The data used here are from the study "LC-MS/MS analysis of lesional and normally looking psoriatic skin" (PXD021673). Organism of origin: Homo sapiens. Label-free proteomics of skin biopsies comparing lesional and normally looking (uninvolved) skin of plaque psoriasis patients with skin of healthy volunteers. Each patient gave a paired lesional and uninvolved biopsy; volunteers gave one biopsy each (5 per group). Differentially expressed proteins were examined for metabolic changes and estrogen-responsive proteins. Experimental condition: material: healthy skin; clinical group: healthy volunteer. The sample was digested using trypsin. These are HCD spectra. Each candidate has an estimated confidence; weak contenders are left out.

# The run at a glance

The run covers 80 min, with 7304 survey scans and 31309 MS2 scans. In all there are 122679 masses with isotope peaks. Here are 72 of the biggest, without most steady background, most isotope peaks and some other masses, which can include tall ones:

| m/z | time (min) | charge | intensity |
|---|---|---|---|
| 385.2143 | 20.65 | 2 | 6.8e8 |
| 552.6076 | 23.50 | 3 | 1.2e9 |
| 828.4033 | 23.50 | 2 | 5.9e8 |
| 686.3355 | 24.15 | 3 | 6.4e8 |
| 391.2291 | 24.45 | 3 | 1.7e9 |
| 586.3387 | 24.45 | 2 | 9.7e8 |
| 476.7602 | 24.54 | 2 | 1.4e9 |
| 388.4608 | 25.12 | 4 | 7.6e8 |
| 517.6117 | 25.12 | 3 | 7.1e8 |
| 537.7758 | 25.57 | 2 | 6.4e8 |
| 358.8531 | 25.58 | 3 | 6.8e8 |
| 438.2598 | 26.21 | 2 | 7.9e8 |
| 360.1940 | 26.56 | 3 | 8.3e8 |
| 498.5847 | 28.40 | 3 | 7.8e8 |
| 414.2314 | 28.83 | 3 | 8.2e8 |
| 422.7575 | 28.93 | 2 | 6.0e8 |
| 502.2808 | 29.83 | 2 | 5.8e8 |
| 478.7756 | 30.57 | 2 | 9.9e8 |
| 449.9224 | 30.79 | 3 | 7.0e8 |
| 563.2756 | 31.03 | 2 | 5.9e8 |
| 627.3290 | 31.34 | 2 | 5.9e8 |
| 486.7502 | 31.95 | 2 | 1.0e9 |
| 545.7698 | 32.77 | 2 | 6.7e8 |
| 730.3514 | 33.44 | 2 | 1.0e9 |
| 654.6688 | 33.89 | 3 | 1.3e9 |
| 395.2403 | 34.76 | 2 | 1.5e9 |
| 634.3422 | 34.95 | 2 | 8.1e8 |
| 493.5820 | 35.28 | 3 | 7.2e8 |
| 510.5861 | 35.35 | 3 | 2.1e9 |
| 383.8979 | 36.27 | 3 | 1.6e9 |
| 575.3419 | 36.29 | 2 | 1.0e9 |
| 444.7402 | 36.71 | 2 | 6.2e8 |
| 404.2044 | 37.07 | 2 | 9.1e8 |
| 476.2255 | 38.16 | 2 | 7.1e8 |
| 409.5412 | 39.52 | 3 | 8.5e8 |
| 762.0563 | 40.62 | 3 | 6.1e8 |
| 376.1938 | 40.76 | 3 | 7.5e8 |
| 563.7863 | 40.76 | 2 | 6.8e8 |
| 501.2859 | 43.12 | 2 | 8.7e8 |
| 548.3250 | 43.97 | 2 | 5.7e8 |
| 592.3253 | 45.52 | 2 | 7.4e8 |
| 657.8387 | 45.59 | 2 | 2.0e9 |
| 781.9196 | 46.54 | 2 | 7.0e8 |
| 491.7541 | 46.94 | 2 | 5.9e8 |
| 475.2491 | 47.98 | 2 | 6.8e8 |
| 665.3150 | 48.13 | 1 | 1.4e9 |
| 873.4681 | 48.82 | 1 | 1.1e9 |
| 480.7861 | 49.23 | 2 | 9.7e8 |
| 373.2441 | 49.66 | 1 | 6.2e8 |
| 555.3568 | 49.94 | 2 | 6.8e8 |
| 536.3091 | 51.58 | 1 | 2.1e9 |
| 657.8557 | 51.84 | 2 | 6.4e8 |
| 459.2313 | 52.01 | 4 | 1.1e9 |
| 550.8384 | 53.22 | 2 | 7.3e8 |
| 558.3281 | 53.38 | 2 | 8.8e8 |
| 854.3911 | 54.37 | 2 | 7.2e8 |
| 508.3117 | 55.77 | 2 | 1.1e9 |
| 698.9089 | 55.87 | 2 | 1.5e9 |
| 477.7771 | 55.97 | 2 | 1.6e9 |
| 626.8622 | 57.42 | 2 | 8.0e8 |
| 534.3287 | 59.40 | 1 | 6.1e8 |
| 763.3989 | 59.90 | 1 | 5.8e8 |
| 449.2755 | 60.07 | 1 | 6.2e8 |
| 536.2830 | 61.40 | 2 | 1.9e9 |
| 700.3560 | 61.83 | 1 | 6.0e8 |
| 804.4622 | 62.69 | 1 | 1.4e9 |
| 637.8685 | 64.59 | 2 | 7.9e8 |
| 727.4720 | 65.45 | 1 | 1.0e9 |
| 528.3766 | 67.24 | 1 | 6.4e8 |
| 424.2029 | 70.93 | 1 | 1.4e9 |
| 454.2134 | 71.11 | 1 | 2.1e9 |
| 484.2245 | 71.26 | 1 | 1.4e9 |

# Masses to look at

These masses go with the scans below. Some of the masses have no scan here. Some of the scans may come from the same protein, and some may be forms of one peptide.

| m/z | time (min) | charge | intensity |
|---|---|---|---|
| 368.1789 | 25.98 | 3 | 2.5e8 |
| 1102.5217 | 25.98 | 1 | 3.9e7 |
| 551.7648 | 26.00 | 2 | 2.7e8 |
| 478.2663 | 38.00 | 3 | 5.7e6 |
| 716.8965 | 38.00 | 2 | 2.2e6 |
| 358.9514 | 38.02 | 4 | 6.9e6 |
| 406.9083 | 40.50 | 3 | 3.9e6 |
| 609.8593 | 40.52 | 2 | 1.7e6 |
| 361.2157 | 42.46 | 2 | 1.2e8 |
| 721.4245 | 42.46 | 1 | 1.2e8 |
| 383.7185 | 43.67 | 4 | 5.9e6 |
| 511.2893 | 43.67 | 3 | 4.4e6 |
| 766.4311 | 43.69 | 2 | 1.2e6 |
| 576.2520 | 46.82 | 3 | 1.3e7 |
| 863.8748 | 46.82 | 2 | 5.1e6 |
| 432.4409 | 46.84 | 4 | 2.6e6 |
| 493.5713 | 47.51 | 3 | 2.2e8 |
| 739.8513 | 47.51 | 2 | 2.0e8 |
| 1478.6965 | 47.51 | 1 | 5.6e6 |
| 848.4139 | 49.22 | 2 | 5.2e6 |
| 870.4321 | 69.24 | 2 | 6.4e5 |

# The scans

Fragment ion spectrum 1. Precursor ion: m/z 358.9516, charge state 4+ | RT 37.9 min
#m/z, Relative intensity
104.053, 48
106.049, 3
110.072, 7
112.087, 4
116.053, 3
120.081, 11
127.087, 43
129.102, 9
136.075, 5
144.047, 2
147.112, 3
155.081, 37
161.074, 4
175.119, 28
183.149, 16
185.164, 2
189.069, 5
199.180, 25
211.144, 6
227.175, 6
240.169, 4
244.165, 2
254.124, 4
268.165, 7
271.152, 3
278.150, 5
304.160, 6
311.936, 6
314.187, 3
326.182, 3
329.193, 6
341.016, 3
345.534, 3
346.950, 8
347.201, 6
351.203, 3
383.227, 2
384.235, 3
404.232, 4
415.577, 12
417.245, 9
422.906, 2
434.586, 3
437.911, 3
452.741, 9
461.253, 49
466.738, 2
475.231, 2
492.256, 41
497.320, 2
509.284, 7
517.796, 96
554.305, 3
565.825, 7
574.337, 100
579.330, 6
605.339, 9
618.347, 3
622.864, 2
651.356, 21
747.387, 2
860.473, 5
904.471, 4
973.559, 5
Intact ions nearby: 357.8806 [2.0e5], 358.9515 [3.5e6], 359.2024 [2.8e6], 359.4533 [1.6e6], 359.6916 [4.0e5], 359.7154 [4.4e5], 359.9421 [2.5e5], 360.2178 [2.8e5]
Annotation: 104.05 [immonium M]; 110.07 [immonium H]; 112.09 [immonium R-NH3]; 127.09 [internal GP-CO]; 155.08 [internal GP]; 161.07 [a2]; 175.12 [y1]; 183.15 [internal PL-CO]; 189.07 [b2]; 199.18 [internal LI-CO]; 211.14 [internal PL]; 227.18 [internal LI]; 268.17 [internal GPL]; 271.15 [internal NR]; 304.16 [y2]; 311.94 [y10^4]; 326.18 [y5^2]; 345.53 [y8^3]; 383.23 [y9^3]; 384.24 [internal INR]; 404.23 [y6^2]; 415.58 [y10^3]; 417.25 [y3]; 434.59 [y11^3]; 452.74 [y7-NH3^2]; 461.25 [y7^2]; 497.32 [internal LINR]; 509.28 [y8-NH3^2]; 517.80 [y8^2]; 554.31 [y4]; 565.83 [y9-NH3^2]; 574.34 [y9^2]; 622.86 [y10^2]; 651.36 [y5]; 904.47 [y7-NH3]
Best candidate: MGPLINRPHLER
Posterior probability: 99%
Protein: 4-trimethylaminobutyraldehyde dehydrogenase (ALDH9A1, P49189)

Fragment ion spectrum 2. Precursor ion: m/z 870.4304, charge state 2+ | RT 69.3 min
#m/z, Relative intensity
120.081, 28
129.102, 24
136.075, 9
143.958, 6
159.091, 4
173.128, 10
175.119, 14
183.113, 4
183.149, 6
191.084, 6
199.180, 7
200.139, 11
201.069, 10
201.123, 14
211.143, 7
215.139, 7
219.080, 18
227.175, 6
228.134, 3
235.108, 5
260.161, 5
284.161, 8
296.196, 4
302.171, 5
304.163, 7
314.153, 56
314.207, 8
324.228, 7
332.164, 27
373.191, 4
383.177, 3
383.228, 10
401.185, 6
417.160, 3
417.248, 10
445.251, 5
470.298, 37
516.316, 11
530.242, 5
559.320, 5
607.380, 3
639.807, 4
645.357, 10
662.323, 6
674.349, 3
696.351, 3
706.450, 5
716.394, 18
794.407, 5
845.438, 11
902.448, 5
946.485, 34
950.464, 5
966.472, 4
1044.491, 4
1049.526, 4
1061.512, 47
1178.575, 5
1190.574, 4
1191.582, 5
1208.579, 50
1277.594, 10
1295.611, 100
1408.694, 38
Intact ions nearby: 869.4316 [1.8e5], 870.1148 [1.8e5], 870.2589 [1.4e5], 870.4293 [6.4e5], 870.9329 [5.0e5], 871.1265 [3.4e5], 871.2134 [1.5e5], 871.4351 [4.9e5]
Annotation: 120.08 [immonium F]; 173.13 [internal SI-CO]; 175.12 [y1]; 183.11 [internal SI-H2O]; 191.08 [a2]; 199.18 [internal IL-CO]; 201.07 [b2-H2O]; 201.12 [internal SI]; 219.08 [b2]; 227.18 [internal IL]; 235.11 [internal SF]; 296.20 [internal SIL-H2O]; 304.16 [y2]; 314.15 [b3-H2O]; 314.21 [internal SIL]; 332.16 [b3]; 417.16 [internal DTEA]; 417.25 [y3]; 445.25 [b4]; 516.32 [y4]; 645.36 [y5]; 716.39 [y6]; 845.44 [y7]; 946.49 [y8]; 1044.49 [y9-NH3]; 1061.51 [y9]; 1190.57 [y10-H2O]; 1191.58 [y10-H2O M+1]; 1208.58 [y10]; 1277.59 [y11-H2O]; 1295.61 [y11]; 1408.69 [y12]
Best candidate: MSILSFDTEAEVLER
Posterior probability: 99%
Protein: 4-trimethylaminobutyraldehyde dehydrogenase (ALDH9A1, P49189)

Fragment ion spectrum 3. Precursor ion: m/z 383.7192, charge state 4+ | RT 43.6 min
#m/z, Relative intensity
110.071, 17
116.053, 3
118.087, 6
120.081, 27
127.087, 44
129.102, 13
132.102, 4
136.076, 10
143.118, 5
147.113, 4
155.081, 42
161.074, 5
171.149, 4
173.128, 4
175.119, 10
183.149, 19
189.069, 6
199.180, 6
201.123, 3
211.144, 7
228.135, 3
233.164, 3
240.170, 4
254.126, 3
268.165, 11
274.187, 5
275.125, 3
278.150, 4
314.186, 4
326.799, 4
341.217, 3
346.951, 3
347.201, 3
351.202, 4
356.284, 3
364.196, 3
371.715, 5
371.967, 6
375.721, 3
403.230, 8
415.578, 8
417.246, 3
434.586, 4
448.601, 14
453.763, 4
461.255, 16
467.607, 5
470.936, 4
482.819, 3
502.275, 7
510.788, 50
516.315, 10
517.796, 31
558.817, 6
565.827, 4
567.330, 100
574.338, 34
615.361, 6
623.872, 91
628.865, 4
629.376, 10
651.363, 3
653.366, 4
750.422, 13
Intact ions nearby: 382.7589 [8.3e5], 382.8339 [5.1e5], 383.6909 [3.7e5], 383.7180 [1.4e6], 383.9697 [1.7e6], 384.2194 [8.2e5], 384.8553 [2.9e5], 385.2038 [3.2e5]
Compared with scan 1, the neutral mass is about 99.07 Da heavier. Shared peaks include scan 1's b2. Moved by the same mass: that scan's y1 to 274.19 (y2 here), y2 to 403.23 (y3 here), y3 to 516.32 (y4 here), y4 to 653.37 (y5 here), y5 to 750.42 (y6 here).
Annotation: 110.07 [immonium H]; 118.09 [y1]; 127.09 [internal GP-CO]; 155.08 [internal GP]; 161.07 [a2]; 183.15 [internal PL-CO]; 189.07 [b2]; 211.14 [internal PL]; 228.14 [internal IN]; 268.17 [internal GPL]; 274.19 [y2]; 341.22 [internal LIN]; 403.23 [y3]; 448.60 [y11^3]; 453.76 [y7^2]; 467.61 [y12^3]; 502.28 [y8-NH3^2]; 510.79 [y8^2]; 516.32 [y4]; 558.82 [y9-NH3^2]; 567.33 [y9^2]; 615.36 [y10-NH3^2]; 623.87 [y10^2]; 653.37 [y5]; 750.42 [y6]
Best candidate: MGPLINRPHLERV
Posterior probability: 99%
Protein: 4-trimethylaminobutyraldehyde dehydrogenase (ALDH9A1, P49189)

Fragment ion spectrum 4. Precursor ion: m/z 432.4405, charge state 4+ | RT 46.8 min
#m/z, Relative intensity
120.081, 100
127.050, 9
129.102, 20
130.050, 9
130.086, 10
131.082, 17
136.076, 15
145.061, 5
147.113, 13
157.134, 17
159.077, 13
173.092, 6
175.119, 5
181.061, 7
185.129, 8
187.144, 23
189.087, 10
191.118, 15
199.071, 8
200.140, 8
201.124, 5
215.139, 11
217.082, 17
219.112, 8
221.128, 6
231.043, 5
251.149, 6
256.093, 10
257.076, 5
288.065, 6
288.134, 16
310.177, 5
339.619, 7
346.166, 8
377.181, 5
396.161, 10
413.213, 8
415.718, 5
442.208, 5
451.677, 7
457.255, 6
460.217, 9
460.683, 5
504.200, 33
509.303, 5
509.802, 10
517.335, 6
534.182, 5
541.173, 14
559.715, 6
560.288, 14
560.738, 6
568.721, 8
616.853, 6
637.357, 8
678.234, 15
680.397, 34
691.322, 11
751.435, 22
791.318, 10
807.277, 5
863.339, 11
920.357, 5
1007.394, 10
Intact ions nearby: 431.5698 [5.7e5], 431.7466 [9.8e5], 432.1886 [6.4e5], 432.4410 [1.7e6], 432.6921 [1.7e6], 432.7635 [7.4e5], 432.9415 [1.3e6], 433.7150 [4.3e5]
Annotation: 120.08 [immonium F]; 129.10 [y1-H2O]; 130.09 [y1-NH3]; 131.08 [a2]; 147.11 [y1]; 159.08 [b2]; 288.13 [b3-H2O]; 377.18 [b4]; 451.68 [y5-H2O^2]; 460.22 [b5-H2O]; 460.68 [y5^2]; 559.72 [y7-H2O^2]; 568.72 [y7^2]; 807.28 [y4]; 920.36 [y5]
Best candidate: GTFATLSELHC(+305.07)DK
Posterior probability: 85%
Protein: Hemoglobin subunit beta (HBB, P68871) (or a close relative)

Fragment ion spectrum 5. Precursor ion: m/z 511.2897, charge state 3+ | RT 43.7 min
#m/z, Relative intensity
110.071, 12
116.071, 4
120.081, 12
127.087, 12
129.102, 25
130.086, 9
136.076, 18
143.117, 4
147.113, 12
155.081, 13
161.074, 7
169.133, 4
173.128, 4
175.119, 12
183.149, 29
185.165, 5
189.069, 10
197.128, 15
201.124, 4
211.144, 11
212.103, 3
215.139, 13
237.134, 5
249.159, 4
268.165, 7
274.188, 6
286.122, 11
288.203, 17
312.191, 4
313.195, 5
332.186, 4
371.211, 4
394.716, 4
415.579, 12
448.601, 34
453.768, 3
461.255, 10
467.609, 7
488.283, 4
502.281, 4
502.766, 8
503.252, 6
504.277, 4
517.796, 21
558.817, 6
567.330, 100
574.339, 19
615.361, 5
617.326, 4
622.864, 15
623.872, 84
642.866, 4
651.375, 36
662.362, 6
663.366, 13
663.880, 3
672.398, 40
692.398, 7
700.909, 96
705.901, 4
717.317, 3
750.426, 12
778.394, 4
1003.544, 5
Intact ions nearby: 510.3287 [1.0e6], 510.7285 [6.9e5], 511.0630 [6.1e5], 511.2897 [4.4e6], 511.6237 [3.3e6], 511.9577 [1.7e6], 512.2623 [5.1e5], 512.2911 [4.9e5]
Same neutral mass as scan 3, in a different charge state and at about the same time. Shared peaks include that scan's b2, y2, y6, y7^2, y9^2, y10^2, y11^3 and y12^3.
Annotation: 110.07 [immonium H]; 127.09 [internal GP-CO]; 155.08 [internal GP]; 161.07 [a2]; 183.15 [internal PL-CO]; 189.07 [b2]; 211.14 [internal PL]; 268.17 [internal GPL]; 274.19 [y2]; 286.12 [b3]; 448.60 [y11^3]; 453.77 [y7^2]; 467.61 [y12^3]; 558.82 [y9-NH3^2]; 567.33 [y9^2]; 615.36 [y10-NH3^2]; 623.87 [y10^2]; 663.88 [y11-NH3^2]; 672.40 [y11^2]; 692.40 [y12-NH3^2]; 700.91 [y12^2]; 750.43 [y6]; 1003.54 [y8-NH3]
Best candidate: MGPLINRPHLERV
Posterior probability: 99%
Protein: 4-trimethylaminobutyraldehyde dehydrogenase (ALDH9A1, P49189)

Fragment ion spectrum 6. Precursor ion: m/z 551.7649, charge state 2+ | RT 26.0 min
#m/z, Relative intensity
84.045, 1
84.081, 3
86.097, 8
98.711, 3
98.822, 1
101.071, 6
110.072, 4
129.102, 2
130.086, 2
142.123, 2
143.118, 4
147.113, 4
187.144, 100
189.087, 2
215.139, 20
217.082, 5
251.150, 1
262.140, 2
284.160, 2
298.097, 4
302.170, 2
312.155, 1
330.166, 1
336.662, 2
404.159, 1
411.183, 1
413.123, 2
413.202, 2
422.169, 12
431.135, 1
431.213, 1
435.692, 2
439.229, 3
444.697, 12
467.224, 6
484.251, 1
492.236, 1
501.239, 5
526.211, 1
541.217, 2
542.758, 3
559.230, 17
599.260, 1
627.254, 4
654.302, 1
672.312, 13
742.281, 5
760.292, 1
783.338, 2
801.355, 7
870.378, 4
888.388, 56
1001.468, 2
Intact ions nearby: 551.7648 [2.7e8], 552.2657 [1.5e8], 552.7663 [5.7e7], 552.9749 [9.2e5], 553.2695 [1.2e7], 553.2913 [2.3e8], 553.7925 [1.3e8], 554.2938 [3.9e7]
Annotation: 84.05 [immonium E-H2O]; 84.08 [immonium K-NH3]; 86.10 [immonium L/I]; 110.07 [immonium H]; 129.10 [y1-H2O]; 130.09 [y1-NH3]; 147.11 [y1]; 187.14 [a2]; 189.09 [internal SE-CO]; 215.14 [b2]; 217.08 [internal SE]; 251.15 [internal LH]; 262.14 [y2]; 284.16 [b3-H2O]; 298.10 [internal HC(+57.02)]; 302.17 [b3]; 312.16 [internal LSE-H2O]; 330.17 [internal LSE]; 336.66 [y5^2]; 404.16 [y3-H2O]; 411.18 [internal LHC(+57.02)]; 413.12 [internal HC(+57.02)D]; 413.20 [b4-H2O]; 422.17 [y3]; 431.21 [b4]; 435.69 [y7-H2O^2]; 444.70 [y7^2]; 467.22 [internal SELH]; 492.24 [y8-H2O^2]; 501.24 [y8^2]; 526.21 [internal LHC(+57.02)D]; 541.22 [y4-H2O]; 542.76 [p-H2O^2]; 559.23 [y4]; 654.30 [y5-H2O]; 672.31 [y5]; 783.34 [y6-H2O]; 801.36 [y6]; 870.38 [y7-H2O]; 888.39 [y7]; 1001.47 [y8]
Best candidate: TLSELHC(+57.02)DK
Posterior probability: 99%
Protein: Hemoglobin subunit beta (HBB, P68871) (or a close relative)

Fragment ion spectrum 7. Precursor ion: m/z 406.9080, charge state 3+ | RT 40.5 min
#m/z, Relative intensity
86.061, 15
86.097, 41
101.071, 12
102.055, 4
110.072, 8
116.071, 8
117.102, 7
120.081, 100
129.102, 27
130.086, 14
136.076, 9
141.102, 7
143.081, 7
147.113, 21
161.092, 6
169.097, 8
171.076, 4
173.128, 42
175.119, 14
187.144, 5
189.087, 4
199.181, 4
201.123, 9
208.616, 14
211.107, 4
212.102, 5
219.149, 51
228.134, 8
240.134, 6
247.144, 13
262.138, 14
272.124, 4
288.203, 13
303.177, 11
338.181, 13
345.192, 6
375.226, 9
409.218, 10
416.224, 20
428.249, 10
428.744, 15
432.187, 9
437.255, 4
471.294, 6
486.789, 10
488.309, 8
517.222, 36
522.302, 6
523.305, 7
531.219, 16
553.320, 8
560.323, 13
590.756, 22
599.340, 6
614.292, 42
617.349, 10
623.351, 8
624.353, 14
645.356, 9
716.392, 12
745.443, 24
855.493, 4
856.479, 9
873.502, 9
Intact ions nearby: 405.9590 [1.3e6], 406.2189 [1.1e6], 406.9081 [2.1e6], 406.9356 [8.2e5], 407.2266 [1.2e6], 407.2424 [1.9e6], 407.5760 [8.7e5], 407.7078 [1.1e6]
Annotation: 86.10 [immonium L/I]; 101.07 [immonium Q]; 102.06 [immonium E]; 120.08 [immonium F]; 129.10 [y1-H2O]; 130.09 [y1-NH3]; 147.11 [y1]; 219.15 [a2]; 228.13 [internal VQ]; 247.14 [b2]; 262.14 [y2]; 375.23 [y3]; 428.25 [y7-H2O^2]; 428.74 [y7-NH3^2]; 437.26 [y7^2]; 486.79 [y8^2]; 488.31 [y4]; 560.32 [y9^2]; 599.34 [y5-H2O]; 617.35 [y5]; 745.44 [y6]; 855.49 [y7-H2O]; 856.48 [y7-NH3]; 873.50 [y7]
Best candidate: VFVQKEILDK
Posterior probability: 99%
Protein: 4-trimethylaminobutyraldehyde dehydrogenase (ALDH9A1, P49189)

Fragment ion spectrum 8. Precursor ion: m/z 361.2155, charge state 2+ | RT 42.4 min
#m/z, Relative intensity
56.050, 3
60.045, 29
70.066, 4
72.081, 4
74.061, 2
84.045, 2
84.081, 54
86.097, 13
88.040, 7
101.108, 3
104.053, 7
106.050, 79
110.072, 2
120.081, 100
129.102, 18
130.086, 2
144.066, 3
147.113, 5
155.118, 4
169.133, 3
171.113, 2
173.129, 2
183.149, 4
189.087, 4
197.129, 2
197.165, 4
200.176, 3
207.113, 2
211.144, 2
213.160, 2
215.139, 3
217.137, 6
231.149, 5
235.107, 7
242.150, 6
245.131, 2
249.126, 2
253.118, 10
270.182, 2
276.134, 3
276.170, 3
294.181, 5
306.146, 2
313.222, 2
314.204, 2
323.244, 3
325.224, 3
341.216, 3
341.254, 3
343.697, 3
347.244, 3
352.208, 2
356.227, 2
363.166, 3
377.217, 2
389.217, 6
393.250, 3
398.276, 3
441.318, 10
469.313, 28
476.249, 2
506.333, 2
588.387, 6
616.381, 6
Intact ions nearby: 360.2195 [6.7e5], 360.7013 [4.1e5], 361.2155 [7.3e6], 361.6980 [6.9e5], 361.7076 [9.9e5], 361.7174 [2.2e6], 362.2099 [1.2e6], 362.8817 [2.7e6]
Annotation: 60.05 [immonium S]; 72.08 [immonium V]; 84.08 [immonium K-NH3]; 86.10 [immonium L/I]; 88.04 [y1-H2O]; 101.11 [a1]; 106.05 [y1]; 120.08 [immonium F]; 171.11 [internal LG]; 200.18 [a2]; 211.14 [b2-NH3]; 213.16 [internal VL]; 235.11 [y2-H2O]; 242.15 [internal LGA]; 253.12 [y2]; 270.18 [internal VLG]; 276.13 [internal GAF]; 306.15 [y3-H2O]; 323.24 [b3-H2O]; 341.22 [internal VLGA]; 341.25 [b3]; 352.21 [p-H2O^2]; 363.17 [y4-H2O]; 389.22 [internal LGAF]; 398.28 [b4]; 441.32 [a5]; 469.31 [b5]; 476.25 [y5-H2O]; 588.39 [a6]; 616.38 [b6]
Best candidate: KVLGAFS
Posterior probability: 90%
Protein: Hemoglobin subunit beta (HBB, P68871) (or a close relative)

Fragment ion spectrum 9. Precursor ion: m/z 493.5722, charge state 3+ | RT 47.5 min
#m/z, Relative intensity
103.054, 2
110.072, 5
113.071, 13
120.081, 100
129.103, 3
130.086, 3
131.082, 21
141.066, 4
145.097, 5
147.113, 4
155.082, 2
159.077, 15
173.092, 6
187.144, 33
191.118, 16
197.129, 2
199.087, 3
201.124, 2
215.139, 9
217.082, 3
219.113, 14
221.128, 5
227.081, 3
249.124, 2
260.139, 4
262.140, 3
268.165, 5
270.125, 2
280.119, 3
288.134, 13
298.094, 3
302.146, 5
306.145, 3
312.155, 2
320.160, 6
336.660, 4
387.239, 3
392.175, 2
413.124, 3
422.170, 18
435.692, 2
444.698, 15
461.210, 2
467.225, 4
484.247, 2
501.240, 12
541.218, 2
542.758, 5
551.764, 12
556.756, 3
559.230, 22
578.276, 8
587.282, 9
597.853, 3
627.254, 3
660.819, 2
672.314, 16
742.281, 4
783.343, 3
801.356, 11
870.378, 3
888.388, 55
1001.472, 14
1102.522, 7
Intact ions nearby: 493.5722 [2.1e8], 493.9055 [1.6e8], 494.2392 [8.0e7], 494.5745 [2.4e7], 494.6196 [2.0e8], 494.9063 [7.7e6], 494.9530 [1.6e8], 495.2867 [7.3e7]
Against scan 4, this peptide measures about 248.04 Da lighter. Shared peaks include scan 4's b2 and y1. Moved by the same mass, divided by the ion's charge: scan 4's y4 to 559.23, y5 to 672.31, y5^2 to 336.66, y7^2 to 444.70.
Annotation: 110.07 [immonium H]; 120.08 [immonium F]; 129.10 [y1-H2O]; 130.09 [y1-NH3]; 131.08 [a2]; 141.07 [b2-H2O]; 145.10 [internal AT-CO]; 147.11 [y1]; 155.08 [internal AT-H2O]; 159.08 [b2]; 173.09 [internal AT]; 187.14 [internal TL-CO]; 191.12 [internal FA-CO]; 197.13 [internal TL-H2O]; 201.12 [internal LS]; 215.14 [internal TL]; 217.08 [internal SE]; 219.11 [internal FA]; 221.13 [internal TF-CO]; 249.12 [internal TF]; 262.14 [y2]; 280.12 [y4^2]; 288.13 [b3-H2O]; 306.15 [b3]; 320.16 [internal TFA]; 336.66 [y5^2]; 392.18 [y6-H2O^2]; 413.12 [internal HC(+57.02)D]; 422.17 [y3]; 435.69 [y7-H2O^2]; 444.70 [y7^2]; 467.23 [internal SELH]; 501.24 [y8^2]; 541.22 [y4-H2O]; 542.76 [y9-H2O^2]; 551.76 [y9^2]; 559.23 [y4]; 578.28 [y10-H2O^2]; 587.28 [y10^2]; 660.82 [y11^2]; 672.31 [y5]; 783.34 [y6-H2O]; 801.36 [y6]; 870.38 [y7-H2O]; 888.39 [y7]; 1001.47 [y8]; 1102.52 [y9]
Best candidate: GTFATLSELHC(+57.02)DK
Posterior probability: 99%
Protein: Hemoglobin subunit beta (HBB, P68871) (or a close relative)

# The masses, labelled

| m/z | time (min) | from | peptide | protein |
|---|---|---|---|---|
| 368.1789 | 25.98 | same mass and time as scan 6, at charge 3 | TLSELHC(+57.02)DK | HBB (or a close relative) |
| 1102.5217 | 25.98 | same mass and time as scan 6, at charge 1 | TLSELHC(+57.02)DK | HBB (or a close relative) |
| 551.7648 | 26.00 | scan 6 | TLSELHC(+57.02)DK | HBB (or a close relative) |
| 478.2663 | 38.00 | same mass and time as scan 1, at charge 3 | MGPLINRPHLER | ALDH9A1 |
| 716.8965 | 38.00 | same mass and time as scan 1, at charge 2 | MGPLINRPHLER | ALDH9A1 |
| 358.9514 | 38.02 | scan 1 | MGPLINRPHLER | ALDH9A1 |
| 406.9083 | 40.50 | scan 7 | VFVQKEILDK | ALDH9A1 |
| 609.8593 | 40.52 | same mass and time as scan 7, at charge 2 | VFVQKEILDK | ALDH9A1 |
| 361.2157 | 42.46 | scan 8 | KVLGAFS | HBB (or a close relative) |
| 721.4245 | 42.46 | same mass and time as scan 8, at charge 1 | KVLGAFS | HBB (or a close relative) |
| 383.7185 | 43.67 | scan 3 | MGPLINRPHLERV | ALDH9A1 |
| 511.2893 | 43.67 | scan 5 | MGPLINRPHLERV | ALDH9A1 |
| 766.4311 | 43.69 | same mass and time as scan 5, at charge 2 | MGPLINRPHLERV | ALDH9A1 |
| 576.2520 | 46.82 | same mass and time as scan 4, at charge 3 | GTFATLSELHC(+305.07)DK | HBB (or a close relative) |
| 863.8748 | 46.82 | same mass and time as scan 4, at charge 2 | GTFATLSELHC(+305.07)DK | HBB (or a close relative) |
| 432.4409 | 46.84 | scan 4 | GTFATLSELHC(+305.07)DK | HBB (or a close relative) |
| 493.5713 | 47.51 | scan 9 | GTFATLSELHC(+57.02)DK | HBB (or a close relative) |
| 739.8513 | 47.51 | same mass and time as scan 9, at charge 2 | GTFATLSELHC(+57.02)DK | HBB (or a close relative) |
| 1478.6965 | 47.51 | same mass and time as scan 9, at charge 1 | GTFATLSELHC(+57.02)DK | HBB (or a close relative) |
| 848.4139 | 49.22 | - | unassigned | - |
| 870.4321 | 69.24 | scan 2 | MSILSFDTEAEVLER | ALDH9A1 |

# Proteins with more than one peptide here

- Scans 1, 2, 3, 5 and 7: 4 peptides of 4-trimethylaminobutyraldehyde dehydrogenase (ALDH9A1, P49189). These scans cover residues 294-303, 327-339 and 397-411 of its 494 residues.
- Scans 4, 6, 8 and 9: 3 peptides of Hemoglobin subunit beta (HBB, P68871). These scans cover residues 67-73 and 84-96 of its 147 residues. 1 of the peptides could also come from a close relative.